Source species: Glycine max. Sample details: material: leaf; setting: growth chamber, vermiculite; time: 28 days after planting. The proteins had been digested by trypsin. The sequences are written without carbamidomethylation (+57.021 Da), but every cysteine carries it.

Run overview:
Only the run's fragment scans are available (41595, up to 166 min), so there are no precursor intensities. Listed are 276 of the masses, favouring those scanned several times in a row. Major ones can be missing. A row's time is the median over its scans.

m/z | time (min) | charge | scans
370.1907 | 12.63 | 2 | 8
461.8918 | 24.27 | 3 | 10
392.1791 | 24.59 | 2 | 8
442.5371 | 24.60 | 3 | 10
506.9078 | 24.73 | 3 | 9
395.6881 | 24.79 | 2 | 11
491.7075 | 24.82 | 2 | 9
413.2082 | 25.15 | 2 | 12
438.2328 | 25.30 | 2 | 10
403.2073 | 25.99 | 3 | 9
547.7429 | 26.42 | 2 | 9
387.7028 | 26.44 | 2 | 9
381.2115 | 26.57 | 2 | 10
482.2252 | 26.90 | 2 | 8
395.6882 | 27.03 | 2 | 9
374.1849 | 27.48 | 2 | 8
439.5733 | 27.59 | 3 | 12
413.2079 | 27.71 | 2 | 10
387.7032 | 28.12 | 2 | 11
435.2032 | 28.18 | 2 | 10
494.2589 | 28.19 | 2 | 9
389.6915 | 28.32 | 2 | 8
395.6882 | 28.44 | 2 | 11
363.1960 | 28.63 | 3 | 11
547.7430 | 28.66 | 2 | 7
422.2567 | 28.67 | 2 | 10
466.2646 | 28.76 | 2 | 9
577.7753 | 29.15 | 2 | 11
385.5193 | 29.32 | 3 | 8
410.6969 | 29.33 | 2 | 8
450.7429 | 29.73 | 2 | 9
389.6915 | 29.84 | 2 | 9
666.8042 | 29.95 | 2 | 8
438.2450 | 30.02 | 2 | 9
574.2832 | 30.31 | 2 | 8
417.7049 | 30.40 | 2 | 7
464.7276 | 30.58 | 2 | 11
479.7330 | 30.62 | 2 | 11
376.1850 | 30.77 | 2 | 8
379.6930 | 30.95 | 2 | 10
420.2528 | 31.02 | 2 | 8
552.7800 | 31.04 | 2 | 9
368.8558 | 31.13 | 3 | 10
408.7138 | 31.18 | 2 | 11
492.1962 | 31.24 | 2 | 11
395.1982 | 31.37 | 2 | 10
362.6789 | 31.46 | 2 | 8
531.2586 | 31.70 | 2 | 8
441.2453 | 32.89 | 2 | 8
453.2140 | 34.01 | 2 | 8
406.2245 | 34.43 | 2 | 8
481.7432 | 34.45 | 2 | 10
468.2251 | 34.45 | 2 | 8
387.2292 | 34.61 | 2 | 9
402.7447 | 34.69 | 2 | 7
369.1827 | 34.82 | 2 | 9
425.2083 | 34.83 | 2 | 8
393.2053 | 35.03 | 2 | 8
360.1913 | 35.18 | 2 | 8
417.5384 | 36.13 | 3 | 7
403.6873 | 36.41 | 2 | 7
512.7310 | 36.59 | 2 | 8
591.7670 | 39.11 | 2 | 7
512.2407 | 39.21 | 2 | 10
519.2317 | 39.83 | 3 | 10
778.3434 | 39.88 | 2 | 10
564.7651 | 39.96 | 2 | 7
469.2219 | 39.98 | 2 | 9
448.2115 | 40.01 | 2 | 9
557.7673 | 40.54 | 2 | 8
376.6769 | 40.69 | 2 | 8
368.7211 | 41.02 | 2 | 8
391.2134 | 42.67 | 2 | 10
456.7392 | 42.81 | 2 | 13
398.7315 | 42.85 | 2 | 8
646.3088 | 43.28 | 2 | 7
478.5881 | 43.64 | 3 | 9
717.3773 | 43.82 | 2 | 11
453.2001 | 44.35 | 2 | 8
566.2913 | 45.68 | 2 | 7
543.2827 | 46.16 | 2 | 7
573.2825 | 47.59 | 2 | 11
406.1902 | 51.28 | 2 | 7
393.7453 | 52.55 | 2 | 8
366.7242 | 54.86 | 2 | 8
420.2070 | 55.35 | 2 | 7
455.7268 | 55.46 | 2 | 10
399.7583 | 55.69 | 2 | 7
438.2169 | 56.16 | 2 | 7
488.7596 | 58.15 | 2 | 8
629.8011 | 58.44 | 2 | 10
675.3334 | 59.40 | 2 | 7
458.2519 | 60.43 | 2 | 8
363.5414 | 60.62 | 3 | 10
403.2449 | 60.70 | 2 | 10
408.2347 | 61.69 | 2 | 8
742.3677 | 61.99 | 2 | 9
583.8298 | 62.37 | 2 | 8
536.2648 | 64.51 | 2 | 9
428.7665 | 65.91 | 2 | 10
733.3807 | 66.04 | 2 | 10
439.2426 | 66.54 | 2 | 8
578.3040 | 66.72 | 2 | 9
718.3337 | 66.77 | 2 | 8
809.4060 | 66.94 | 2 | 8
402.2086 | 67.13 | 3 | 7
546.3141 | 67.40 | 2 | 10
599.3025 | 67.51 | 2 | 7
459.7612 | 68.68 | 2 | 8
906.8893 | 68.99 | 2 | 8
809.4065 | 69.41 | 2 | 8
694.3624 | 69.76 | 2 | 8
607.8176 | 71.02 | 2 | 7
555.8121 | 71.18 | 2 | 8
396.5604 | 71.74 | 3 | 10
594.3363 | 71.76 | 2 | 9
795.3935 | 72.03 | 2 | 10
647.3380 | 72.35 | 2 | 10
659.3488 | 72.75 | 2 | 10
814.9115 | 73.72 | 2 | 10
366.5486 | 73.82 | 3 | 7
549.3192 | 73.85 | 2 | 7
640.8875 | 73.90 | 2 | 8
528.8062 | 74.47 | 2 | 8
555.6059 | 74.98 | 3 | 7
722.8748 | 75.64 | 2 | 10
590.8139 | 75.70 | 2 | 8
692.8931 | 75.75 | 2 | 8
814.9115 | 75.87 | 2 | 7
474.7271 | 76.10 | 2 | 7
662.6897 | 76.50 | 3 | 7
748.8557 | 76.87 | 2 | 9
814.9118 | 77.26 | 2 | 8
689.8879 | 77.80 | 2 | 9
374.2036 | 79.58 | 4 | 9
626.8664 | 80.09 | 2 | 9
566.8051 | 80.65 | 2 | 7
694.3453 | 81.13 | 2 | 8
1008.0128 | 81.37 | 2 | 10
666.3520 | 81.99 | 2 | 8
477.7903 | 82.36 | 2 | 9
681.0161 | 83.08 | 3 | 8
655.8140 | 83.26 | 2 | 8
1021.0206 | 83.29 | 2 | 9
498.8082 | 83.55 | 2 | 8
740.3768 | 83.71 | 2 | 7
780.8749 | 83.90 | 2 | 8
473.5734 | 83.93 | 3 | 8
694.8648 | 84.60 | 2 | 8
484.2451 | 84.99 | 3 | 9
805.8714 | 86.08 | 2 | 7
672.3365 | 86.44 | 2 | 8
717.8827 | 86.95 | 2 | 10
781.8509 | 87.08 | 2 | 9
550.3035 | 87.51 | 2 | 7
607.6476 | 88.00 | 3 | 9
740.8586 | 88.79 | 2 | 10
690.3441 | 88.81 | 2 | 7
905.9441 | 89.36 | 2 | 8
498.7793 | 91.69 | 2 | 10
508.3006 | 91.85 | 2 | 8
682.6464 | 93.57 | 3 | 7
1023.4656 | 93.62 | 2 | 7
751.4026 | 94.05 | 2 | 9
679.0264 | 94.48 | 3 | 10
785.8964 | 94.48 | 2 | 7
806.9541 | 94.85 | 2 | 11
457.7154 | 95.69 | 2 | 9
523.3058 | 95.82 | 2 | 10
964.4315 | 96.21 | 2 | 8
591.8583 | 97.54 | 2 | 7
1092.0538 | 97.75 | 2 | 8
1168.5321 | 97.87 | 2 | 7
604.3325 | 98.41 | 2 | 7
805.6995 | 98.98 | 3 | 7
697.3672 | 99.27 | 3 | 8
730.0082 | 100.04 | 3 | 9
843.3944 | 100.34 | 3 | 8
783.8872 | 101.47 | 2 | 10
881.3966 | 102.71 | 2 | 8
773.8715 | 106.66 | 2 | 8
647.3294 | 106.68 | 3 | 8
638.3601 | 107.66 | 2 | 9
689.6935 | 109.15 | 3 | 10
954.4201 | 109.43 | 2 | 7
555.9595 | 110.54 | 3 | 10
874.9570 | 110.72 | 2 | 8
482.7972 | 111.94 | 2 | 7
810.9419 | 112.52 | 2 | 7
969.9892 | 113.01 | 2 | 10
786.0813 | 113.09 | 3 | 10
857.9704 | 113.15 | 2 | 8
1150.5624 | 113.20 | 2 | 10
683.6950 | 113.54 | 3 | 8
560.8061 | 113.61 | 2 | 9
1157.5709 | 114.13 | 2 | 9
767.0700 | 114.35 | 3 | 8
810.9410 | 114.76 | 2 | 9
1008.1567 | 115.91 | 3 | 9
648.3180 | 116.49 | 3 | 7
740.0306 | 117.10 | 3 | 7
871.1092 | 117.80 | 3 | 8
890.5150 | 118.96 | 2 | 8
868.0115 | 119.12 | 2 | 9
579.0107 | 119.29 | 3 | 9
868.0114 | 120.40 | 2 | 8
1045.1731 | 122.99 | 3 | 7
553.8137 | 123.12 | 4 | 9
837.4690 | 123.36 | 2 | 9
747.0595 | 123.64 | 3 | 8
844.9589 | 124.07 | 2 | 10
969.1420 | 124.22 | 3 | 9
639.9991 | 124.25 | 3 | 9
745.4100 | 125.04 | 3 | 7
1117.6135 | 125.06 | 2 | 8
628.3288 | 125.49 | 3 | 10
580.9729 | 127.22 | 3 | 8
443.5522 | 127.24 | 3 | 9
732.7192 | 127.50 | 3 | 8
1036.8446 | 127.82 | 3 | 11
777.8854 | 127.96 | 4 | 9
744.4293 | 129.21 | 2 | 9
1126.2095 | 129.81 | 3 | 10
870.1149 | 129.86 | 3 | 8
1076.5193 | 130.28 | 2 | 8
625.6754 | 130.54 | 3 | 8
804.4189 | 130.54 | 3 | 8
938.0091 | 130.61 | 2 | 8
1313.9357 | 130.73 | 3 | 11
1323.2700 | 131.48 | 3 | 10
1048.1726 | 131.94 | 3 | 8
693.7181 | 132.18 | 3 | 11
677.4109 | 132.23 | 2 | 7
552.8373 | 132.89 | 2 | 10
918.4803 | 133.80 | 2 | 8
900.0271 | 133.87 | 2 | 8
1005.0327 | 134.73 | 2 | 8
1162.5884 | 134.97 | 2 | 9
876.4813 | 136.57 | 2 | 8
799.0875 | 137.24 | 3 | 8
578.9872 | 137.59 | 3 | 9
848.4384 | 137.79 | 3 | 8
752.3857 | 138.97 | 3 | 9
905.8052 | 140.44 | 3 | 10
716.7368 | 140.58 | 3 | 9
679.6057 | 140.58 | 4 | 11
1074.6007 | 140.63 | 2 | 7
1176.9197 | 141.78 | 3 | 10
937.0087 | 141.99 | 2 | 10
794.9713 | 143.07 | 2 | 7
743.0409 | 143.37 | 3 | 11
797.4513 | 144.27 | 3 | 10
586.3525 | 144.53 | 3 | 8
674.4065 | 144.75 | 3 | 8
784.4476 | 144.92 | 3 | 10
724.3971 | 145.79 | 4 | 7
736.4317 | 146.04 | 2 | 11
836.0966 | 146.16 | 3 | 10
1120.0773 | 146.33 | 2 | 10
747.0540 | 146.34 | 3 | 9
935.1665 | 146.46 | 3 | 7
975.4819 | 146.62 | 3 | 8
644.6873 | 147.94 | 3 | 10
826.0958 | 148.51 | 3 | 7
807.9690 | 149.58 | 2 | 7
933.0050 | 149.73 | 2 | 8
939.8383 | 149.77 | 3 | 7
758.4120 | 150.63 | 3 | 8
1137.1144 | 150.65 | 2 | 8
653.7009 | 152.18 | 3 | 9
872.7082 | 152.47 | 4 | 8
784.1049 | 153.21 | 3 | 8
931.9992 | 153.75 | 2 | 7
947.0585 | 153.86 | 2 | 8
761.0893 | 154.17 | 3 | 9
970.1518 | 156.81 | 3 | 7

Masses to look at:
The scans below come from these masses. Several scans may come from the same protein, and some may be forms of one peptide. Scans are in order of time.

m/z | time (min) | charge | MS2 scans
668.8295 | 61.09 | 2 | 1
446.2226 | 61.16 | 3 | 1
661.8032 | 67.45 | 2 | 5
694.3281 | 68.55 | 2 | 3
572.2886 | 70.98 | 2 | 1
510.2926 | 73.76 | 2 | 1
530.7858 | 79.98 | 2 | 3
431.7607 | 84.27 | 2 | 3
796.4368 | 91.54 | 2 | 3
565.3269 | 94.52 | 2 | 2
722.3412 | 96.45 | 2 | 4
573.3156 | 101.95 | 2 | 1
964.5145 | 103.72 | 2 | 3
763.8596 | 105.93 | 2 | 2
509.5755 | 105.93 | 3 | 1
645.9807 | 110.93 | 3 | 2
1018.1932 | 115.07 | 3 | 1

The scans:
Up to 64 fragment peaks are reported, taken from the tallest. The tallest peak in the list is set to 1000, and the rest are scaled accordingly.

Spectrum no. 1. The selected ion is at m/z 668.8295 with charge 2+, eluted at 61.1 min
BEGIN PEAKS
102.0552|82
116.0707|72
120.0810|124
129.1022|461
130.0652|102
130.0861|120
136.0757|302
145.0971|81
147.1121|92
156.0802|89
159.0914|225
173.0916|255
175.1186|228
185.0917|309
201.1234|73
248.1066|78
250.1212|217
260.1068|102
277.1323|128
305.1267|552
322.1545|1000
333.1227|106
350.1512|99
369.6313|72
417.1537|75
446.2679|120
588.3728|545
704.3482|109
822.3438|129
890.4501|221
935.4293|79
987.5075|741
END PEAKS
Peak annotations: Imm-E at 102.0552, y(1)-H2O at 129.1022, y(1)-NH3 at 130.0861, Imm-Y at 136.0757, y(1) at 147.1121, Imm-W at 159.0914, int PS at 185.0917, a(2) at 322.1545, b(2) at 350.1512, y(4) at 446.2679, y(6) at 704.3482, y(8) at 890.4501, y(9) at 987.5075
Proposed peptides:
- WYPSVEEGNKK | near certain, 99%
Source protein: a variant or close relative of TPM domain-containing protein (LOC100813027, C6TM31)

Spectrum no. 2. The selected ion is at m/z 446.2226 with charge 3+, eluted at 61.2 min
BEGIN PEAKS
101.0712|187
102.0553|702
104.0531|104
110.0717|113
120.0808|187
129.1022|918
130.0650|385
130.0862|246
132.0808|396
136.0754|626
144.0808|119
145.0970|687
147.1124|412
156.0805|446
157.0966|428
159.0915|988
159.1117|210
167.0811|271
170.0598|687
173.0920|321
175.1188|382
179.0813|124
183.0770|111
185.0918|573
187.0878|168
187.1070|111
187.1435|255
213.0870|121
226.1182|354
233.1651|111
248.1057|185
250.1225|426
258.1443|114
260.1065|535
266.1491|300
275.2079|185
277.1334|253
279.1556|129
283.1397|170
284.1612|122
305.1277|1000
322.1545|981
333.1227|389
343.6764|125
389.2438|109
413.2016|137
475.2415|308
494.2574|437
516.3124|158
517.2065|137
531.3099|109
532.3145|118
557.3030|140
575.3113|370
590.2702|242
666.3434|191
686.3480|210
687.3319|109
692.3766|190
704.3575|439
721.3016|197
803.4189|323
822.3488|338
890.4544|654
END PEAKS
Same neutral mass as scan 1, at another charge and at about the same time. Shared peaks include scan 1's y(1), y(6) and y(8).
Peak annotations: Imm-E at 102.0553, y(1)-H2O at 129.1022, y(1)-NH3 at 130.0862, Imm-Y at 136.0754, y(1) at 147.1124, Imm-W at 159.0915, int PSV-H2O at 266.1491, y(2) at 275.2079, y(5)-H2O++ at 279.1556, int PSV at 284.1612, a(2) at 322.1545, y(6)-H2O++ at 343.6764, y(3) at 389.2438, int PSVE at 413.2016, y(9)++ at 494.2574, y(5)-H2O at 557.3030, y(5) at 575.3113, y(6)-H2O at 686.3480, y(6)-NH3 at 687.3319, y(6) at 704.3575, y(7) at 803.4189, y(8) at 890.4544
Proposed peptides:
- WYPSVEEGNKK | near certain, 99%
Source protein: a variant or close relative of TPM domain-containing protein (LOC100813027, C6TM31)

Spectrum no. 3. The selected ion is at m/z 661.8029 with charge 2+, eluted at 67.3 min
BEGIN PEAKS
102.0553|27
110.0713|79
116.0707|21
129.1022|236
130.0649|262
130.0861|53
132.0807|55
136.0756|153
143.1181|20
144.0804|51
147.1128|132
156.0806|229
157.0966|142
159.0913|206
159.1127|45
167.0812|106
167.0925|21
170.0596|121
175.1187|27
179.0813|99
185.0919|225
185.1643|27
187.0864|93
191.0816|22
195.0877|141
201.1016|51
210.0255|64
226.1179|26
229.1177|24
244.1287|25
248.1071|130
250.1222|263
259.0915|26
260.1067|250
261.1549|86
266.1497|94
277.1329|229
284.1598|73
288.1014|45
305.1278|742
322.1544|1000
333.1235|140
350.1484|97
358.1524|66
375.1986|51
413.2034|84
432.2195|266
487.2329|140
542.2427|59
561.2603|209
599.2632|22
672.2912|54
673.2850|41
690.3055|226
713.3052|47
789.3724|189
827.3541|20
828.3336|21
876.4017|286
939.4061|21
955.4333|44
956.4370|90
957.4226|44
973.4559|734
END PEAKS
Peak annotations: Imm-E at 102.0553, y(1)-H2O at 129.1022, y(1)-NH3 at 130.0861, Imm-Y at 136.0756, y(1) at 147.1128, int PS-CO at 157.0966, Imm-W at 159.0913, int PS-H2O at 167.0812, int PS at 185.0919, int VE at 229.1177, y(2)-NH3 at 244.1287, int EE at 259.0915, y(2) at 261.1549, int PSV-H2O at 266.1497, int PSV at 284.1598, a(2) at 322.1544, b(2) at 350.1484, y(3) at 375.1986, int PSVE at 413.2034, y(4) at 432.2195, y(9)++ at 487.2329, int PSVEE at 542.2427, y(5) at 561.2603, int PSVEEG at 599.2632, y(6)-H2O at 672.2912, y(6)-NH3 at 673.2850, y(6) at 690.3055, y(7) at 789.3724, y(8) at 876.4017, y(9)-NH3 at 956.4370, y(9) at 973.4559
Proposed peptides:
- WYPSVEEGNNK | near certain, 99%
Source protein: TPM domain-containing protein (LOC100813027, C6TM31)

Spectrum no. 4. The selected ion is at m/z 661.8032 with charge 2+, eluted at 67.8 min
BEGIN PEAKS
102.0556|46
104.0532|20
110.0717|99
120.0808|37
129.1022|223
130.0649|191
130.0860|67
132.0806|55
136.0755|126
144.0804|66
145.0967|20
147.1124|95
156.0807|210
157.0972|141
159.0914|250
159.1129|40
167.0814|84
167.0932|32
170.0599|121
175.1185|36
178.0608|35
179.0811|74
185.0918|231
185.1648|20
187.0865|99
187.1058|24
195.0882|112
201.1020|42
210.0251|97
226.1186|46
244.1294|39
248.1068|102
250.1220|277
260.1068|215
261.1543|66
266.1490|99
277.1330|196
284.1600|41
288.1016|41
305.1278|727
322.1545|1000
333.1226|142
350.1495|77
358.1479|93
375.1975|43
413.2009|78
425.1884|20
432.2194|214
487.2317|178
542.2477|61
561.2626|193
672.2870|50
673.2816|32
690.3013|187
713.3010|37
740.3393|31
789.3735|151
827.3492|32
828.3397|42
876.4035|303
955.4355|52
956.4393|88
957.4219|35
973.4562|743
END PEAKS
The same precursor as scan 3 and at about the same time. Recurring here: that scan's y(3), y(4), y(5), y(6), y(7), y(8), y(9) and y(9)++.
Peak annotations: Imm-E at 102.0556, y(1)-H2O at 129.1022, y(1)-NH3 at 130.0860, Imm-Y at 136.0755, y(1) at 147.1124, int PS-CO at 157.0972, Imm-W at 159.0914, int SV-CO at 159.1129, int PS-H2O at 167.0814, int PS at 185.0918, int SV at 187.1058, y(2)-NH3 at 244.1294, y(2) at 261.1543, int PSV-H2O at 266.1490, int PSV at 284.1600, a(2) at 322.1545, b(2) at 350.1495, y(3) at 375.1975, int PSVE at 413.2009, y(4) at 432.2194, y(9)++ at 487.2317, int PSVEE at 542.2477, y(5) at 561.2626, y(6)-H2O at 672.2870, y(6)-NH3 at 673.2816, y(6) at 690.3013, y(7) at 789.3735, y(8) at 876.4035, y(9) at 973.4562
Proposed peptides:
- WYPSVEEGNNK | near certain, 99%
Source protein: TPM domain-containing protein (LOC100813027, C6TM31)

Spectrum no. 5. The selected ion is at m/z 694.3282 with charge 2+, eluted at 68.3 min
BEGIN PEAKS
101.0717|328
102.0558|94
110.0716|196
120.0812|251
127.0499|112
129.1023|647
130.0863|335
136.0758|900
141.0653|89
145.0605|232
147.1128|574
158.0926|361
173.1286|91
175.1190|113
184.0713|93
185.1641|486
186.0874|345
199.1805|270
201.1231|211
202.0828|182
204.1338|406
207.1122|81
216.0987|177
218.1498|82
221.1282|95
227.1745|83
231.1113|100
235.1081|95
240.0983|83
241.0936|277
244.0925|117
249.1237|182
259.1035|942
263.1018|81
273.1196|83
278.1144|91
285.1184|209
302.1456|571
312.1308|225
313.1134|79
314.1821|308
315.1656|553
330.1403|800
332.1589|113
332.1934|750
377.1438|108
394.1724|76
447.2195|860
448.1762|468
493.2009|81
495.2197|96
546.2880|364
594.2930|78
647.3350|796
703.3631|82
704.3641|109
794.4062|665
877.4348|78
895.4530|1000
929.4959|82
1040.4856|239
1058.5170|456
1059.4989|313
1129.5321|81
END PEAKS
Peak annotations: Imm-Q at 101.0717, Imm-F at 120.0812, b(2)-H2O at 127.0499, y(1)-H2O at 129.1023, y(1)-NH3 at 130.0863, Imm-Y at 136.0758, b(2) at 145.0605, y(1) at 147.1128, int NA-CO at 158.0926, int TV-CO at 173.1286, int SN-H2O at 184.0713, int NA at 186.0874, int TV at 201.1231, int SN at 202.0828, y(2) at 204.1338, int AY-CO at 207.1122, int DQ-CO at 216.0987, int TF-CO at 221.1282, a(3) at 231.1113, int AY at 235.1081, b(3)-H2O at 241.0936, int DQ at 244.0925, int TF at 249.1237, b(3) at 259.1035, int SNA at 273.1196, a(4) at 302.1456, b(4)-H2O at 312.1308, b(4)-NH3 at 313.1134, y(3)-H2O at 314.1821, y(3)-NH3 at 315.1656, b(4) at 330.1403, y(3) at 332.1934, y(4) at 447.2195, b(5) at 493.2009, y(5) at 546.2880, y(6) at 647.3350, y(7) at 794.4062, y(8)-H2O at 877.4348, y(8) at 895.4530, y(9) at 1058.5170
Proposed peptides:
- GSNAYTFTVDQGK | near certain, 99%
Source protein: Uncharacterized protein (LOC100797670, I1KFE9)

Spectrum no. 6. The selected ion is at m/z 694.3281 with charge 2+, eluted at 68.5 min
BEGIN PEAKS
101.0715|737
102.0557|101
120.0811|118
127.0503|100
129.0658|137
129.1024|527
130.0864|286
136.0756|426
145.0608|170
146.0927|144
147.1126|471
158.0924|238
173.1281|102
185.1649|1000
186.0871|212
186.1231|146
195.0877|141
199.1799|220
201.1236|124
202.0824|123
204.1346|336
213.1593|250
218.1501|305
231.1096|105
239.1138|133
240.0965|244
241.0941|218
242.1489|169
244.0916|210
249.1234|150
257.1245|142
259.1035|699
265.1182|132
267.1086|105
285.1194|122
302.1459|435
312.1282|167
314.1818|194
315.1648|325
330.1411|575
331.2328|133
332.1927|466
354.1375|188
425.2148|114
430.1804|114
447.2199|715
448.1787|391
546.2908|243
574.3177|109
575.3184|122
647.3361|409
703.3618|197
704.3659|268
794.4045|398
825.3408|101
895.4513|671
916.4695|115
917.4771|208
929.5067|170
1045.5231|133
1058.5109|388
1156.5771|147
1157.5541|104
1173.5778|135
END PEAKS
The same precursor as scan 5 and at about the same time. The peaks in common include that scan's y(2), y(3), y(4), y(5), y(6), y(7), y(8) and y(9).
Peak annotations: Imm-Q at 101.0715, Imm-F at 120.0811, b(2)-H2O at 127.0503, y(1)-H2O at 129.1024, y(1)-NH3 at 130.0864, Imm-Y at 136.0756, b(2) at 145.0608, y(1) at 147.1126, int NA-CO at 158.0924, int TV-CO at 173.1281, int NA at 186.0871, y(2)-H2O at 186.1231, int TV at 201.1236, int SN at 202.0824, y(2) at 204.1346, a(3) at 231.1096, b(3)-H2O at 241.0941, int DQ at 244.0916, int TF at 249.1234, b(3) at 259.1035, int YT at 265.1182, a(4) at 302.1459, b(4)-H2O at 312.1282, y(3)-H2O at 314.1818, y(3)-NH3 at 315.1648, b(4) at 330.1411, y(3) at 332.1927, y(4) at 447.2199, y(5) at 546.2908, y(6) at 647.3361, y(7) at 794.4045, b(8)-NH3 at 825.3408, y(8) at 895.4513, y(9) at 1058.5109
Proposed peptides:
- GSNAYTFTVDQGK | near certain, 99%
Source protein: Uncharacterized protein (LOC100797670, I1KFE9)
Another precursor seems to contribute: VIQQNVENELAK, charge 2, m/z 692.87; its peaks: b(2) at 213.1593, y(2) at 218.1501, y(3) at 331.2328, y(5) at 574.3177, y(6) at 703.3618, y(8) at 916.4695

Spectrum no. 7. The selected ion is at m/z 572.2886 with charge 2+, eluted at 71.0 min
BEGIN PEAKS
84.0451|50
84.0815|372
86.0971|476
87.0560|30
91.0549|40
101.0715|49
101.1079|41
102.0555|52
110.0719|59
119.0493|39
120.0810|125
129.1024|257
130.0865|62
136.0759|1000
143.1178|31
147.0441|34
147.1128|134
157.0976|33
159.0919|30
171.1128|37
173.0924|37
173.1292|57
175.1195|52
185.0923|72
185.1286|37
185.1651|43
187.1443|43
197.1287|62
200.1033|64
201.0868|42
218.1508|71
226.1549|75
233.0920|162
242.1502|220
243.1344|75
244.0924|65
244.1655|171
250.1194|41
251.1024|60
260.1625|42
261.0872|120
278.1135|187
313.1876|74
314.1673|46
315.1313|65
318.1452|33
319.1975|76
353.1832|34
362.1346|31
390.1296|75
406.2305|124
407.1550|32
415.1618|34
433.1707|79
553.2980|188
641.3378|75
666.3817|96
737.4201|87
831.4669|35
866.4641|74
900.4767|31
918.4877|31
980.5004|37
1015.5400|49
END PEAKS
Peak annotations: Imm-E-H2O at 84.0451, Imm-K-NH3 at 84.0815, Imm-L/I at 86.0971, Imm-N at 87.0560, Imm-K at 101.1079, Imm-E at 102.0555, Imm-F at 120.0810, y(1)-H2O at 129.1024, y(1)-NH3 at 130.0865, Imm-Y at 136.0759, y(1) at 147.1128, int TA at 173.0924, int AI at 185.1286, int EA at 201.0868, y(2) at 218.1508, int NE at 244.0924, a(2) at 250.1194, b(2)-NH3 at 261.0872, b(2) at 278.1135, int NEA at 315.1313, y(3) at 319.1975, b(3)-NH3 at 390.1296, y(4) at 406.2305, b(3) at 407.1550, y(5) at 553.2980, y(6) at 666.3817, y(7) at 737.4201, y(8) at 866.4641, y(9) at 980.5004
Proposed peptides:
- YNEAIFSTAK | near certain, 99%
Source protein: TPM domain-containing protein (LOC100813027, C6TM31)
Another precursor seems to contribute: KPSPTFELPK, charge 2, m/z 572.32; its peaks: b(2) at 226.1549, y(2) at 244.1655, b(3) at 313.1876, y(7) at 831.4669, b(8) at 900.4767, y(8) at 918.4877, y(9) at 1015.5400

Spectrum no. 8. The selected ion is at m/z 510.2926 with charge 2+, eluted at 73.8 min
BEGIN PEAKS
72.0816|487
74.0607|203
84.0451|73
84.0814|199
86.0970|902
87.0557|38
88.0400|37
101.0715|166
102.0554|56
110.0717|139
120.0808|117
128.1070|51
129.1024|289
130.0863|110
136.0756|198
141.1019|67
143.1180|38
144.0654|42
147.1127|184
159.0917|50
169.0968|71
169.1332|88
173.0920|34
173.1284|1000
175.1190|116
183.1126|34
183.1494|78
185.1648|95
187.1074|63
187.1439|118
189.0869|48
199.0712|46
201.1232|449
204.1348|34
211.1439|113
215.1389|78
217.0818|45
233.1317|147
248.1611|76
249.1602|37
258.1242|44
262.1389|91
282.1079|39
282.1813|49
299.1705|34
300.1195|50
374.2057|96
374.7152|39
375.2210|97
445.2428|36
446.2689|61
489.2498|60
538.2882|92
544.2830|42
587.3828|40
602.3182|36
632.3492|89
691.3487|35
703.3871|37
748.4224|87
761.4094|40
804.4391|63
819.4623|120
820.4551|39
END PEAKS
Peak annotations: Imm-V at 72.0816, a(1) at 74.0607, Imm-K-NH3 at 84.0814, Imm-L/I at 86.0970, Imm-D at 88.0400, y(1)-H2O at 129.1024, y(1)-NH3 at 130.0863, Imm-Y at 136.0756, int AP-CO at 141.1019, y(1) at 147.1127, int AP at 169.0968, a(2) at 173.1284, b(2)-H2O at 183.1126, int PL-CO at 183.1494, b(2) at 201.1232, int PL at 211.1439, y(2) at 262.1389, int APL at 282.1813, int PLY at 374.2057, y(6)++ at 374.7152, y(3) at 375.2210, int APLY at 445.2428, y(4) at 538.2882, int PLYLD at 602.3182, y(6) at 748.4224, y(7) at 819.4623
Proposed peptides:
- TVAPLYLDK | near certain, 99%
Source protein: 3-dehydroquinate synthase, chloroplastic (LOC100806628, A0A0R0HLZ4)

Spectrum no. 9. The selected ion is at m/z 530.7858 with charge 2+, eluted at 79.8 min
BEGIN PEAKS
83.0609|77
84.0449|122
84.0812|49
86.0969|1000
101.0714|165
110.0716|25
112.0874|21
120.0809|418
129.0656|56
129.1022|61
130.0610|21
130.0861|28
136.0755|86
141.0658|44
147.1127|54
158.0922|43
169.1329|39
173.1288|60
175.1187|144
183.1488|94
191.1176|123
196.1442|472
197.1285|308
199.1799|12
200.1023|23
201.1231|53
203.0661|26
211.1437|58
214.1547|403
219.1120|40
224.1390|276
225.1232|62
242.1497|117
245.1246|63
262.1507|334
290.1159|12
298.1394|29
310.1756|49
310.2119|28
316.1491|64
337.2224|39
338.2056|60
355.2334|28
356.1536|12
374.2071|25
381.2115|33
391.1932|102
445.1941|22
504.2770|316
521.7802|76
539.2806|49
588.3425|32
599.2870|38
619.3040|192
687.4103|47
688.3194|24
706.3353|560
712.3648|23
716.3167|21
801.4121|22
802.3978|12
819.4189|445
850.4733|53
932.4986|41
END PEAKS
Peak annotations: Imm-E-H2O at 84.0449, Imm-L/I at 86.0969, a(1) at 101.0714, Imm-R-NH3 at 112.0874, y(1)-NH3 at 158.0922, int LS-CO at 173.1288, y(1) at 175.1187, int LS at 201.1231, int SD at 203.0661, a(2) at 214.1547, b(2)-H2O at 224.1390, b(2)-NH3 at 225.1232, b(2) at 242.1497, y(2)-NH3 at 245.1246, y(2) at 262.1507, int LSD-H2O at 298.1394, int LSD at 316.1491, b(3)-H2O at 337.2224, b(3)-NH3 at 338.2056, b(3) at 355.2334, y(3) at 391.1932, int SDLE at 445.1941, y(4) at 504.2770, precursor-H2O++ at 521.7802, b(5)-H2O at 539.2806, y(5) at 619.3040, y(6)-H2O at 688.3194, y(6) at 706.3353, y(7)-H2O at 801.4121, y(7)-NH3 at 802.3978, y(7) at 819.4189, y(8) at 932.4986
Proposed peptides:
- QLLSDLESR | near certain, 99%
Source protein: TPM domain-containing protein (LOC100813027, C6TM31)

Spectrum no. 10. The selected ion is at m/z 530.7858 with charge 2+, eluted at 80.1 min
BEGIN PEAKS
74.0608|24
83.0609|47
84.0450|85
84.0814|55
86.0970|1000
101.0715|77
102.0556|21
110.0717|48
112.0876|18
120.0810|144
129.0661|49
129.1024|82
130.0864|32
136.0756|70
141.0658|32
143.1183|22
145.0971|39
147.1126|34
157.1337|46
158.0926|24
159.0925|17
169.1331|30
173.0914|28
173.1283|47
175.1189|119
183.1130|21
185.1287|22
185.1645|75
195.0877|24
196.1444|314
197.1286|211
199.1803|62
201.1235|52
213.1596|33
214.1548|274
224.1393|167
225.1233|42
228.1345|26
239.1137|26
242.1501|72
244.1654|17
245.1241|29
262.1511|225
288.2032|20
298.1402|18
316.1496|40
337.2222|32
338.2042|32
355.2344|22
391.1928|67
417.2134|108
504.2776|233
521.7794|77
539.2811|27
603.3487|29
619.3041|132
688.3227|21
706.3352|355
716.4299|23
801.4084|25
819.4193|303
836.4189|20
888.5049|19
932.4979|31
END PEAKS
The same precursor as scan 9 and at about the same time. Shared peaks include scan 9's y(1), y(2), y(3), y(4), y(5), y(6), y(7) and y(8).
Peak annotations: Imm-E-H2O at 84.0450, Imm-L/I at 86.0970, a(1) at 101.0715, Imm-E at 102.0556, Imm-R-NH3 at 112.0876, y(1)-NH3 at 158.0926, int LS-CO at 173.1283, y(1) at 175.1189, int LS-H2O at 183.1130, int LS at 201.1235, a(2) at 214.1548, b(2)-H2O at 224.1393, b(2)-NH3 at 225.1233, b(2) at 242.1501, y(2)-NH3 at 245.1241, y(2) at 262.1511, int LSD-H2O at 298.1402, int LSD at 316.1496, b(3)-H2O at 337.2222, b(3)-NH3 at 338.2042, b(3) at 355.2344, y(3) at 391.1928, y(4) at 504.2776, precursor-H2O++ at 521.7794, b(5)-H2O at 539.2811, y(5) at 619.3041, y(6)-H2O at 688.3227, y(6) at 706.3352, y(7)-H2O at 801.4084, y(7) at 819.4193, y(8) at 932.4979
Proposed peptides:
- QLLSDLESR | near certain, 99%
Source protein: TPM domain-containing protein (LOC100813027, C6TM31)

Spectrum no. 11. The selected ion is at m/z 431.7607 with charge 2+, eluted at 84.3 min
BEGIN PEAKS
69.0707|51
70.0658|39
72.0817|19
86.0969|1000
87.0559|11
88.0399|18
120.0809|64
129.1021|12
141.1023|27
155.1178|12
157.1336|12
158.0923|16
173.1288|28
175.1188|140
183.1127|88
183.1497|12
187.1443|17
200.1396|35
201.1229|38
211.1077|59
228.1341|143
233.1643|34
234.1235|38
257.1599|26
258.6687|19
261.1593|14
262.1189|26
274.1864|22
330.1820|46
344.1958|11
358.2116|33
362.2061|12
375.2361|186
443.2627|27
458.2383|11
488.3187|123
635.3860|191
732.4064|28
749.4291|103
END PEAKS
Peak annotations: Imm-V at 72.0817, Imm-L/I at 86.0969, Imm-N at 87.0559, Imm-F at 120.0809, y(1)-NH3 at 158.0923, int TV-CO at 173.1288, y(1) at 175.1188, int TV-H2O at 183.1127, a(2) at 200.1396, int TV at 201.1229, b(2)-NH3 at 211.1077, b(2) at 228.1341, int FI-CO at 233.1643, int NF-CO at 234.1235, y(2)-NH3 at 257.1599, int FI at 261.1593, int NF at 262.1189, y(2) at 274.1864, int FIT-H2O at 344.1958, y(3)-NH3 at 358.2116, int FIT at 362.2061, y(3) at 375.2361, y(4) at 488.3187, y(5) at 635.3860, y(6)-NH3 at 732.4064, y(6) at 749.4291
Proposed peptides:
- INFITVR | near certain, 99%
Source protein: TPM domain-containing protein (LOC100813027, C6TM31)

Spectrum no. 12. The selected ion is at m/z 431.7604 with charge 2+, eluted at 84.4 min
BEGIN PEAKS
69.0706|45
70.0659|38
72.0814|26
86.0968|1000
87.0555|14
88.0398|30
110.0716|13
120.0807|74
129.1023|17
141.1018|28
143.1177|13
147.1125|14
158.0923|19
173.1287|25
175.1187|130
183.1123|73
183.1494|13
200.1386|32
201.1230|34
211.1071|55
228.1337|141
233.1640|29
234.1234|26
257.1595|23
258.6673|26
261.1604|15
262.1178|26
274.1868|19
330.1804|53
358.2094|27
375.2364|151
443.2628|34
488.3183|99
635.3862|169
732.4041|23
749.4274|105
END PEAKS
Same precursor as scan 11 and at about the same time. Recurring here: scan 11's b(2), y(1), y(2), y(3), y(4), y(5) and y(6).
Peak annotations: Imm-V at 72.0814, Imm-L/I at 86.0968, Imm-N at 87.0555, Imm-F at 120.0807, y(1)-NH3 at 158.0923, int TV-CO at 173.1287, y(1) at 175.1187, int TV-H2O at 183.1123, a(2) at 200.1386, int TV at 201.1230, b(2)-NH3 at 211.1071, b(2) at 228.1337, int FI-CO at 233.1640, int NF-CO at 234.1234, y(2)-NH3 at 257.1595, int FI at 261.1604, int NF at 262.1178, y(2) at 274.1868, y(3)-NH3 at 358.2094, y(3) at 375.2364, y(4) at 488.3183, y(5) at 635.3862, y(6)-NH3 at 732.4041, y(6) at 749.4274
Proposed peptides:
- INFITVR | near certain, 99%
Source protein: TPM domain-containing protein (LOC100813027, C6TM31)

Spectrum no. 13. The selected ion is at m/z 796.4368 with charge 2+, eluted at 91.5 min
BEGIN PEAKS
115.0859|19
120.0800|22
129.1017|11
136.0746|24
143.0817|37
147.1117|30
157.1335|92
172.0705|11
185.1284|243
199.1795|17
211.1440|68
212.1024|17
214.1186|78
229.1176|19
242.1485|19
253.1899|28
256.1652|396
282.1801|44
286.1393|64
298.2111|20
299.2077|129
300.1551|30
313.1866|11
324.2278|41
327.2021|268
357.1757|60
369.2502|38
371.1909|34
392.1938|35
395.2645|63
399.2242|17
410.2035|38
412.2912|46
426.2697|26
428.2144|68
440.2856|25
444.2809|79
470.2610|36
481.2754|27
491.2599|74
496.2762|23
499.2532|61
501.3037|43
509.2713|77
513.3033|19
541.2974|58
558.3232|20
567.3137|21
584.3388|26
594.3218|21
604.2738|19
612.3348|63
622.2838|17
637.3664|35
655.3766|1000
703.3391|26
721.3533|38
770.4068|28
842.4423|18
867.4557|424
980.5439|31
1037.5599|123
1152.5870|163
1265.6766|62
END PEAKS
Peak annotations: int AA-CO at 115.0859, y(1)-H2O at 129.1017, int AA at 143.0817, y(1) at 147.1117, a(2) at 157.1335, b(2) at 185.1284, int LP at 211.1440, int PGG at 212.1024, int AAA at 214.1186, int ID at 229.1176, b(3) at 256.1652, int IDG at 286.1393, a(4) at 299.2077, int AID at 300.1551, b(4) at 327.2021, int AIDG at 357.1757, int AAID at 371.1909, int IDGL at 399.2242, int PGGPT at 410.2035, a(5) at 412.2912, y(4)-H2O at 426.2697, b(5) at 440.2856, y(4) at 444.2809, y(5) at 501.3037, int PGGPTV at 509.2713, y(6)-NH3 at 541.2974, y(6) at 558.3232, a(7) at 584.3388, b(7)-H2O at 594.3218, b(7) at 612.3348, y(7)-H2O at 637.3664, y(7) at 655.3766, y(8) at 770.4068, y(9) at 867.4557, y(10) at 980.5439, y(11) at 1037.5599, y(12) at 1152.5870, y(13) at 1265.6766
Proposed peptides:
- LAAAIDGLPDPGGPTVK | near certain, 99%
Source protein: TPM domain-containing protein (LOC100813027, C6TM31)

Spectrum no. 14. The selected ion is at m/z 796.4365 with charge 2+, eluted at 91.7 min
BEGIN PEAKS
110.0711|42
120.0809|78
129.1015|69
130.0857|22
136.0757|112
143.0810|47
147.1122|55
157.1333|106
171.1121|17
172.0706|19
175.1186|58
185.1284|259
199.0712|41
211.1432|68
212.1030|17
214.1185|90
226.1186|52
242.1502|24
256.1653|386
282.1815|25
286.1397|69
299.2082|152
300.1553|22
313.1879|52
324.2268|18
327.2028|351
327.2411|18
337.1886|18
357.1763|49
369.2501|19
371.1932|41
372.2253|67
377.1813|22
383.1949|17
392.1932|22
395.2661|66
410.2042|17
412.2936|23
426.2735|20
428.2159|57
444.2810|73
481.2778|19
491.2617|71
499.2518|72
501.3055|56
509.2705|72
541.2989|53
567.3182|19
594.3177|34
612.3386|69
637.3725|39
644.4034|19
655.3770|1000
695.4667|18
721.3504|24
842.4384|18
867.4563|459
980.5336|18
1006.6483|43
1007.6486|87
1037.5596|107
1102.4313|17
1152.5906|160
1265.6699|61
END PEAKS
Same precursor as scan 13 and at about the same time. The peaks in common include that scan's y(4), y(5), y(7), y(9), y(10), y(11), y(12) and y(13).
Peak annotations: y(1)-H2O at 129.1015, y(1)-NH3 at 130.0857, int AA at 143.0810, y(1) at 147.1122, a(2) at 157.1333, int GL at 171.1121, b(2) at 185.1284, int LP at 211.1432, int PGG at 212.1030, int AAA at 214.1185, b(3) at 256.1653, int IDG at 286.1397, a(4) at 299.2082, int AID at 300.1553, b(4) at 327.2028, int AIDG at 357.1763, int AAID at 371.1932, int DGLP at 383.1949, int PGGPT at 410.2042, y(4)-H2O at 426.2735, y(4) at 444.2810, y(5) at 501.3055, int PGGPTV at 509.2705, y(6)-NH3 at 541.2989, b(7)-H2O at 594.3177, b(7) at 612.3386, y(7)-H2O at 637.3725, y(7) at 655.3770, y(9) at 867.4563, y(10) at 980.5336, y(11) at 1037.5596, y(12) at 1152.5906, y(13) at 1265.6699
Proposed peptides:
- LAAAIDGLPDPGGPTVK | near certain, 99%
Source protein: TPM domain-containing protein (LOC100813027, C6TM31)

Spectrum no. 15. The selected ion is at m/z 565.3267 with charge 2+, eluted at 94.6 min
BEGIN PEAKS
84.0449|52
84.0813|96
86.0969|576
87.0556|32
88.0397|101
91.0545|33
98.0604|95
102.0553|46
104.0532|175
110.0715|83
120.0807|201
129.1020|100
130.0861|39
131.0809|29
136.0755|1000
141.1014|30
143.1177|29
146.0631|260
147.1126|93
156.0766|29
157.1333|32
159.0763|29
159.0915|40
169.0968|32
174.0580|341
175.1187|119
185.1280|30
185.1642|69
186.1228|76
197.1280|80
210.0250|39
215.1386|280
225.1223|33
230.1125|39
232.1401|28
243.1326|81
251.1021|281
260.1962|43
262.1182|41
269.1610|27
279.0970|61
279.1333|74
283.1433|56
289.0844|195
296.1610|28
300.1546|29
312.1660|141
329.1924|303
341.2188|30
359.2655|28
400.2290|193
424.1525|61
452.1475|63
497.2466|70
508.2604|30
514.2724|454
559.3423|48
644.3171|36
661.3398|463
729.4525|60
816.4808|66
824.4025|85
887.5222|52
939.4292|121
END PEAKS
Peak annotations: Imm-E-H2O at 84.0449, Imm-K-NH3 at 84.0813, Imm-L/I at 86.0969, a(1) at 102.0553, y(1)-H2O at 129.1020, y(1)-NH3 at 130.0861, y(1) at 147.1126, a(2) at 215.1386, b(2)-H2O at 225.1223, b(2) at 243.1326, y(2) at 260.1962, b(3)-H2O at 296.1610, int AEV at 300.1546, y(3) at 359.2655, y(8)-NH3++ at 400.2290, y(5) at 559.3423, y(7) at 729.4525, y(8) at 816.4808, y(9) at 887.5222
Proposed peptides:
- ELASGLAEVIK | near certain, 99%
Source protein: 3-dehydroquinate synthase, chloroplastic (LOC100806628, A0A0R0HLZ4)

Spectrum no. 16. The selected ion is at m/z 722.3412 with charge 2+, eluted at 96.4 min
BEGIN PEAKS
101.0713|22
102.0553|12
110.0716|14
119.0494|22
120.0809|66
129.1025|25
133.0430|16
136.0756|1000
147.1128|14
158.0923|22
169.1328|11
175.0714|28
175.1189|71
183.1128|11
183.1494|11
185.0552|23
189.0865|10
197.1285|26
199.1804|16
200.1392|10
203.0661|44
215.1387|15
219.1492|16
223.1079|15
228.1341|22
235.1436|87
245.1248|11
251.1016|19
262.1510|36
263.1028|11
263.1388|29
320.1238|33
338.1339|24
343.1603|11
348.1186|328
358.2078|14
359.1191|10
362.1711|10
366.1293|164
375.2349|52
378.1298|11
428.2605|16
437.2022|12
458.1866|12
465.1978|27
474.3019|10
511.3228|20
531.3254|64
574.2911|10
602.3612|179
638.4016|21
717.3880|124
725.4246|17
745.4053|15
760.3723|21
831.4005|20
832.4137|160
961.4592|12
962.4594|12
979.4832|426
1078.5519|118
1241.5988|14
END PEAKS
Peak annotations: Imm-F at 120.0809, Imm-Y at 136.0756, y(1)-NH3 at 158.0923, a(2) at 175.0714, y(1) at 175.1189, b(2)-H2O at 185.0552, b(2) at 203.0661, int SY-CO at 223.1079, int AGV at 228.1341, int YV-CO at 235.1436, y(2)-NH3 at 245.1248, int SY at 251.1016, y(2) at 262.1510, int FD at 263.1028, int YV at 263.1388, a(3) at 338.1339, int DAGV at 343.1603, b(3)-H2O at 348.1186, y(3)-NH3 at 358.2078, int DDAG at 359.1191, int VFD at 362.1711, b(3) at 366.1293, y(3) at 375.2349, int FDD at 378.1298, a(4) at 437.2022, b(4) at 465.1978, y(4) at 474.3019, y(5) at 531.3254, y(6) at 602.3612, y(7) at 717.3880, y(8) at 832.4137, y(9)-NH3 at 962.4594, y(9) at 979.4832, y(10) at 1078.5519
Proposed peptides:
- DSYVFDDAGVLSR | near certain, 99%
Source protein: TPM domain-containing protein (LOC100813027, C6TM31)

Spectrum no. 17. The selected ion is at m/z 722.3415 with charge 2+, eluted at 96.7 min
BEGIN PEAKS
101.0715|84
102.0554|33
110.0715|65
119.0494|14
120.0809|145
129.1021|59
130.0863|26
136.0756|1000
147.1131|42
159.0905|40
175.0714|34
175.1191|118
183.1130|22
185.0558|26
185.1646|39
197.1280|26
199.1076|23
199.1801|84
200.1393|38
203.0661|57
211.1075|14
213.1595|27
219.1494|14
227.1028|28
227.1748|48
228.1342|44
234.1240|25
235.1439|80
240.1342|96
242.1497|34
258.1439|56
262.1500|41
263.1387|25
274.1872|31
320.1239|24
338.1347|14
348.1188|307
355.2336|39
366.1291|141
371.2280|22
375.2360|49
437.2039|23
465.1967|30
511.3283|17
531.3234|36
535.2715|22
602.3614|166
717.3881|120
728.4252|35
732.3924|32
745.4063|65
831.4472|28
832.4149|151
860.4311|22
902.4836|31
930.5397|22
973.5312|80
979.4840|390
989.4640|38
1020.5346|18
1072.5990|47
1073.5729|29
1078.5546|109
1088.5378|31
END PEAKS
The same precursor as scan 16 and at about the same time. The peaks in common include that scan's y(2), y(3), y(5), y(6), y(7), y(8), y(9) and y(10).
Peak annotations: Imm-F at 120.0809, Imm-Y at 136.0756, a(2) at 175.0714, y(1) at 175.1191, b(2)-H2O at 185.0558, int VL-CO at 185.1646, b(2) at 203.0661, int VL at 213.1595, int AGV at 228.1342, int YV-CO at 235.1439, y(2) at 262.1500, int YV at 263.1387, a(3) at 338.1347, b(3)-H2O at 348.1188, b(3) at 366.1291, y(3) at 375.2360, a(4) at 437.2039, b(4) at 465.1967, y(5) at 531.3234, y(6) at 602.3614, y(7) at 717.3881, y(8) at 832.4149, y(9) at 979.4840, y(10) at 1078.5546
Proposed peptides:
- DSYVFDDAGVLSR | near certain, 99%
Source protein: TPM domain-containing protein (LOC100813027, C6TM31)

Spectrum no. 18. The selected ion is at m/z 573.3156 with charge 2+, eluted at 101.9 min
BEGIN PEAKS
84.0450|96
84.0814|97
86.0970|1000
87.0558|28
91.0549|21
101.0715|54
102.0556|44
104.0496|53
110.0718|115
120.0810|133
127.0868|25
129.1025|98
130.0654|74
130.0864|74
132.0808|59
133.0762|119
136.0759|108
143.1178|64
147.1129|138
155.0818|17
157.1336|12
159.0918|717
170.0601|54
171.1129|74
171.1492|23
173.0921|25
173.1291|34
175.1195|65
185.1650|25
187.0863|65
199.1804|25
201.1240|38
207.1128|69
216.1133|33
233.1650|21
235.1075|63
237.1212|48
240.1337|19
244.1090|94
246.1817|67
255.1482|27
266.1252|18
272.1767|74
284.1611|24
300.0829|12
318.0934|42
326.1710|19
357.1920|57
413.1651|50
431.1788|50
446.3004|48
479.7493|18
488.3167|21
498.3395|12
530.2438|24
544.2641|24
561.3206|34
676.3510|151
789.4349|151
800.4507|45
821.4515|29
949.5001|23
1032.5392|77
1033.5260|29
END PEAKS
Peak annotations: Imm-K-NH3 at 84.0814, Imm-L/I at 86.0970, y(1)-H2O at 129.1025, y(1)-NH3 at 130.0864, a(2) at 143.1178, y(1) at 147.1129, Imm-W at 159.0918, b(2) at 171.1129, int SL-CO at 173.1291, int SL at 201.1240, int GW-CO at 216.1133, int GW at 244.1090, y(2) at 246.1817, int DDS-H2O at 300.0829, int DDS at 318.0934, b(3) at 357.1920, int IDDS at 431.1788, y(4) at 446.3004, y(8)-NH3++ at 479.7493, y(5) at 561.3206, y(6) at 676.3510, y(7) at 789.4349, y(9) at 1032.5392
Proposed peptides:
- LGWIDDSLVK | near certain, 99%
Source protein: 3-dehydroquinate synthase, chloroplastic (LOC100806628, A0A0R0HLZ4)

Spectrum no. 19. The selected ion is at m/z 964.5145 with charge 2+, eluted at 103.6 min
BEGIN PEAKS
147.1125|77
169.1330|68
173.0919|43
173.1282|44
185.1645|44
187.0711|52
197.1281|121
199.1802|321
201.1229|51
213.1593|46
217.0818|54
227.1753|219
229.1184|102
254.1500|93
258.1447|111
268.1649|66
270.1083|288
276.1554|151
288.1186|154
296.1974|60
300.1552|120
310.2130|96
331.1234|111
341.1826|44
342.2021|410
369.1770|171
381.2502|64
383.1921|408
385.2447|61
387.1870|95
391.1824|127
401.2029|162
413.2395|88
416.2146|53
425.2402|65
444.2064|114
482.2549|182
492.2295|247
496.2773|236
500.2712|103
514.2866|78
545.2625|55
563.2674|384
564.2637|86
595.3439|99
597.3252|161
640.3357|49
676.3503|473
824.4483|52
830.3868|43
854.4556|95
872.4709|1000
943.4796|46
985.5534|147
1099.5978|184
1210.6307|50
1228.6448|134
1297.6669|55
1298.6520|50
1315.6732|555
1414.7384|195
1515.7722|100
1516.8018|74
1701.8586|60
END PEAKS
Peak annotations: y(1) at 147.1125, int PV-CO at 169.1330, int AT at 173.0919, int TV-CO at 173.1282, int VL-CO at 185.1645, int DA at 187.0711, int PV at 197.1281, a(2) at 199.1802, int TV at 201.1229, int VL at 213.1593, int SE at 217.0818, b(2) at 227.1753, int LD at 229.1184, y(2)-H2O at 258.1447, int DAT-H2O at 270.1083, y(2) at 276.1554, int DAT at 288.1186, int LDA at 300.1552, int LPV at 310.2130, int SEN at 331.1234, b(3) at 342.2021, int PVLA at 381.2502, a(4) at 385.2447, int DATV at 387.1870, y(3) at 391.1824, int LDAT at 401.2029, b(4) at 413.2395, int SENL at 444.2064, y(4) at 492.2295, b(5)-H2O at 496.2773, b(5) at 514.2866, y(5) at 563.2674, b(6)-H2O at 595.3439, int PVLATD at 597.3252, y(6) at 676.3503, y(8)-H2O at 854.4556, y(8) at 872.4709, b(9) at 943.4796, y(9) at 985.5534, y(10) at 1099.5978, y(11)-H2O at 1210.6307, y(11) at 1228.6448, y(12)-H2O at 1297.6669, y(12)-NH3 at 1298.6520, y(12) at 1315.6732, y(13) at 1414.7384, y(16) at 1701.8586
Proposed peptides:
- ILDATVSENLPVLATDEK | near certain, 99%
Source protein: TPM domain-containing protein (LOC100813027, C6TM31)

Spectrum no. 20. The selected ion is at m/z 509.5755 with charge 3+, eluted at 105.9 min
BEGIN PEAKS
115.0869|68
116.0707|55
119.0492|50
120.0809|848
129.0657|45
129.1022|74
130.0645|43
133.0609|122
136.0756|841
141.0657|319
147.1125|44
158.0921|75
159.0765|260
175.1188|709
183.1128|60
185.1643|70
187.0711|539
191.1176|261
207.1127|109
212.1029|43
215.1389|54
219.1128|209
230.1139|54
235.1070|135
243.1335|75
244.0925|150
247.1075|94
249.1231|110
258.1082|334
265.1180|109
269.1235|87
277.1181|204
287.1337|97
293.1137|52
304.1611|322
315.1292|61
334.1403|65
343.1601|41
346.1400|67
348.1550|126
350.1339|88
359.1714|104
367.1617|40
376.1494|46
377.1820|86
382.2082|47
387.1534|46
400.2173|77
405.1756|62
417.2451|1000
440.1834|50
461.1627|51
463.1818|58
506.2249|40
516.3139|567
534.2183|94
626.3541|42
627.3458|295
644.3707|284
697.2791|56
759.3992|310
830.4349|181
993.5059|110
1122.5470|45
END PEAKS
Peak annotations: Imm-F at 120.0809, Imm-Y at 136.0756, y(1)-NH3 at 158.0921, a(2) at 159.0765, y(1) at 175.1188, b(2) at 187.0711, int AF-CO at 191.1176, int YA-CO at 207.1127, int LE-CO at 215.1389, int AF at 219.1128, a(3) at 230.1139, int YA at 235.1070, int LE at 243.1335, int DQ at 244.0925, int FE-CO at 249.1231, b(3) at 258.1082, int EY-CO at 265.1180, int FE at 277.1181, y(2)-NH3 at 287.1337, int EY at 293.1137, y(2) at 304.1611, int ADQ at 315.1292, int DAF at 334.1403, int DQV at 343.1601, int AFE at 348.1550, int YAD at 350.1339, a(4) at 377.1820, y(3)-NH3 at 400.2173, b(4) at 405.1756, y(3) at 417.2451, int FEY at 440.1834, int DAFE at 463.1818, a(5) at 506.2249, y(4) at 516.3139, b(5) at 534.2183, y(5)-NH3 at 627.3458, y(5) at 644.3707, b(6) at 697.2791, y(6) at 759.3992, y(7) at 830.4349, y(8) at 993.5059, y(9) at 1122.5470
Proposed peptides:
- ADAFEYADQVLER | near certain, 99%
Source protein: TPM domain-containing protein (LOC100813027, C6TM31)

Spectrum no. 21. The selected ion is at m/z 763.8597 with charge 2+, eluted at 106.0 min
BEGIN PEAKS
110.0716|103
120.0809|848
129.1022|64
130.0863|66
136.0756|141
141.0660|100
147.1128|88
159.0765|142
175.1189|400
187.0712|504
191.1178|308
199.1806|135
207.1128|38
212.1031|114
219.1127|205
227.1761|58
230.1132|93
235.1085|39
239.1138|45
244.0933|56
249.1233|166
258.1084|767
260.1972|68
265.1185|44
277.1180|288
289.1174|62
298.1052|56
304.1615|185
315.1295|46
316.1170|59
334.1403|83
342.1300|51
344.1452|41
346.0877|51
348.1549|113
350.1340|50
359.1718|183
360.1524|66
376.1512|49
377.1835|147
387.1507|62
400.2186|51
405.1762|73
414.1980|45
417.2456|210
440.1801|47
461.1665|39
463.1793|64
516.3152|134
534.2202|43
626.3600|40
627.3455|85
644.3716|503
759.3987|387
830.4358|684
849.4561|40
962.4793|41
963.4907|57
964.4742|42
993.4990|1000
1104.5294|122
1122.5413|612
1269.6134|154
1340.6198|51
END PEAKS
Same neutral mass as scan 20, in a different charge state and at about the same time. Shared peaks include scan 20's y(2), y(3), y(4), y(5), y(6), y(7), y(8) and y(9).
Peak annotations: Imm-F at 120.0809, Imm-Y at 136.0756, a(2) at 159.0765, y(1) at 175.1189, b(2) at 187.0712, int AF-CO at 191.1178, int YA-CO at 207.1128, int AF at 219.1127, a(3) at 230.1132, int YA at 235.1085, int DQ at 244.0933, int FE-CO at 249.1233, b(3) at 258.1084, int FE at 277.1180, y(2) at 304.1615, int ADQ at 315.1295, int DAF at 334.1403, int AFE at 348.1549, int YAD at 350.1340, a(4) at 377.1835, y(3)-NH3 at 400.2186, b(4) at 405.1762, int ADQV at 414.1980, y(3) at 417.2456, int FEY at 440.1801, int DAFE at 463.1793, y(4) at 516.3152, b(5) at 534.2202, y(5)-H2O at 626.3600, y(5)-NH3 at 627.3455, y(5) at 644.3716, y(6) at 759.3987, y(7) at 830.4358, y(8) at 993.4990, y(9)-H2O at 1104.5294, y(9) at 1122.5413, y(10) at 1269.6134
Proposed peptides:
- ADAFEYADQVLER | near certain, 99%
Source protein: TPM domain-containing protein (LOC100813027, C6TM31)

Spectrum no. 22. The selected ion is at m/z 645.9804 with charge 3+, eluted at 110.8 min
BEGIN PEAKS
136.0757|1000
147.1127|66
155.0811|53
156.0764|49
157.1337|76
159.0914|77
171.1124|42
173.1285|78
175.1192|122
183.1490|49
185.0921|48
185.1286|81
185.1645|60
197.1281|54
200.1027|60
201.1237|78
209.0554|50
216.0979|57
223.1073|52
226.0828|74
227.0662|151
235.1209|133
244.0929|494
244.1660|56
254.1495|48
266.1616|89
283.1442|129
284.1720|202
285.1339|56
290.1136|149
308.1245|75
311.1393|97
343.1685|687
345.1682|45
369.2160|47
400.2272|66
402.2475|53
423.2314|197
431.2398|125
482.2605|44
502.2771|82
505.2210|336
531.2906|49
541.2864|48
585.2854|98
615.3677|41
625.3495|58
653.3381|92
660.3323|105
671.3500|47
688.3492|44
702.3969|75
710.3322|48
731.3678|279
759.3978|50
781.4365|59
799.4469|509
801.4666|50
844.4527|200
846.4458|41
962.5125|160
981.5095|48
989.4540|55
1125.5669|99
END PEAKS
Peak annotations: Imm-Y at 136.0757, y(1) at 147.1127, int LA-CO at 157.1337, int IG at 171.1124, int SL-CO at 173.1285, int PS at 185.0921, int LA at 185.1286, int SL at 201.1237, a(2) at 216.0979, b(2)-H2O at 226.0828, b(2)-NH3 at 227.0662, b(2) at 244.0929, y(2)-H2O at 266.1616, int YF-CO at 283.1442, y(2) at 284.1720, int FH at 285.1339, int GSY-H2O at 290.1136, int GSY at 308.1245, int YF at 311.1393, int PSLA at 369.2160, y(7)++ at 400.2272, y(3) at 431.2398, y(4) at 502.2771, y(5) at 615.3677, int PSLAFH at 653.3381, y(6) at 702.3969, y(7)-H2O at 781.4365, y(7) at 799.4469, y(8) at 962.5125, y(9) at 1125.5669
Proposed peptides:
- DQIGSYFYYPSLAFHK | near certain, 99%
Source protein: Uncharacterized protein (LOC100797670, I1KFE9)

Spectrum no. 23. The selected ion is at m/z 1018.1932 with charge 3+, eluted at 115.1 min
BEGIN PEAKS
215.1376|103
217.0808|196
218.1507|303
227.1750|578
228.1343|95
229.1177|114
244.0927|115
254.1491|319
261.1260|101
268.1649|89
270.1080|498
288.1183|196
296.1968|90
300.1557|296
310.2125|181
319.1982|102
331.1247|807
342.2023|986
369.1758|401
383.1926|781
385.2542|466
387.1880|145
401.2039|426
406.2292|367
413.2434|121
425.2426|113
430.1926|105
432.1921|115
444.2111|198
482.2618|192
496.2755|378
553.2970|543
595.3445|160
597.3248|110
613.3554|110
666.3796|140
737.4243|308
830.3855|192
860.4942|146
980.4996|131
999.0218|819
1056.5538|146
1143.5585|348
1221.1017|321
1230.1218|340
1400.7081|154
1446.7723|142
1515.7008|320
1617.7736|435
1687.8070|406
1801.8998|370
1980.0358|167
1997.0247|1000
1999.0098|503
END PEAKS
Compared with scan 19, the neutral mass is about 1124.54 Da heavier. Recurring here: scan 19's b(2), b(3) and b(4). Moved by the same mass: that scan's y(2) to 1400.7081 (y(12) here), y(5) to 1687.8070 (y(15) here), y(8) to 1997.0247 (y(18) here).
Peak annotations: int SE at 217.0808, y(2) at 218.1507, b(2) at 227.1750, int NL at 228.1343, int LD at 229.1177, int EN at 244.0927, int DAT-H2O at 270.1080, int DAT at 288.1183, int LDA at 300.1557, int LPV at 310.2125, y(3) at 319.1982, int SEN at 331.1247, b(3) at 342.2023, int DATV at 387.1880, int LDAT at 401.2039, y(4) at 406.2292, b(4) at 413.2434, int VSEN at 430.1926, int SENL at 444.2111, b(5)-H2O at 496.2755, y(5) at 553.2970, b(6)-H2O at 595.3445, int PVLATD at 597.3248, b(6) at 613.3554, y(6) at 666.3796, y(7) at 737.4243, y(9) at 980.4996, y(18)++ at 999.0218, b(10) at 1056.5538, y(10) at 1143.5585, y(12) at 1400.7081, y(15) at 1687.8070, y(18) at 1997.0247
Proposed peptides:
- ILDATVSENLPVLATDEKYNEAIFSTAK | near certain, 99%
Source protein: TPM domain-containing protein (LOC100813027, C6TM31)

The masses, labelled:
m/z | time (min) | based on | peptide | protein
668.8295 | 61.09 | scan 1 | WYPSVEEGNKK | a variant or close relative of TPM domain-containing protein (C6TM31)
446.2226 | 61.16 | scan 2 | WYPSVEEGNKK | a variant or close relative of TPM domain-containing protein (C6TM31)
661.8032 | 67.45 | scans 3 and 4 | WYPSVEEGNNK | TPM domain-containing protein (C6TM31)
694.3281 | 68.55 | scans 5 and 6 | GSNAYTFTVDQGK | Uncharacterized protein (I1KFE9)
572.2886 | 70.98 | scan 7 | YNEAIFSTAK | TPM domain-containing protein (C6TM31)
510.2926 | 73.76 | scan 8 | TVAPLYLDK | 3-dehydroquinate synthase, chloroplastic (A0A0R0HLZ4)
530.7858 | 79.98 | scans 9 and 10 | QLLSDLESR | TPM domain-containing protein (C6TM31)
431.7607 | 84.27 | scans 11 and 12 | INFITVR | TPM domain-containing protein (C6TM31)
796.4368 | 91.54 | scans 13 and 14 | LAAAIDGLPDPGGPTVK | TPM domain-containing protein (C6TM31)
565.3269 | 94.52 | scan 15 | ELASGLAEVIK | 3-dehydroquinate synthase, chloroplastic (A0A0R0HLZ4)
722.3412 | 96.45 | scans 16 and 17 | DSYVFDDAGVLSR | TPM domain-containing protein (C6TM31)
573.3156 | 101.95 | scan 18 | LGWIDDSLVK | 3-dehydroquinate synthase, chloroplastic (A0A0R0HLZ4)
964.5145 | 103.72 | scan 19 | ILDATVSENLPVLATDEK | TPM domain-containing protein (C6TM31)
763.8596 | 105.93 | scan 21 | ADAFEYADQVLER | TPM domain-containing protein (C6TM31)
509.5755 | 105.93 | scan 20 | ADAFEYADQVLER | TPM domain-containing protein (C6TM31)
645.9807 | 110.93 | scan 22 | DQIGSYFYYPSLAFHK | Uncharacterized protein (I1KFE9)
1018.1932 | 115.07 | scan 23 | ILDATVSENLPVLATDEKYNEAIFSTAK | TPM domain-containing protein (C6TM31)

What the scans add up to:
- Scans 1, 2, 3, 4, 7, 9, 10, 11, 12, 13, 14, 16, 17, 19, 20, 21 and 23: 10 peptides of TPM domain-containing protein (LOC100813027, C6TM31) or of its close relatives.
- Scans 5, 6 and 22: 2 peptides of Uncharacterized protein (LOC100797670, I1KFE9). These scans cover residues 118-133 and 197-209 of its 537 residues.
- Scans 8, 15 and 18: 3 peptides of 3-dehydroquinate synthase, chloroplastic (LOC100806628, A0A0R0HLZ4). These scans cover residues 116-124, 251-261 and 356-365 of its 437 residues.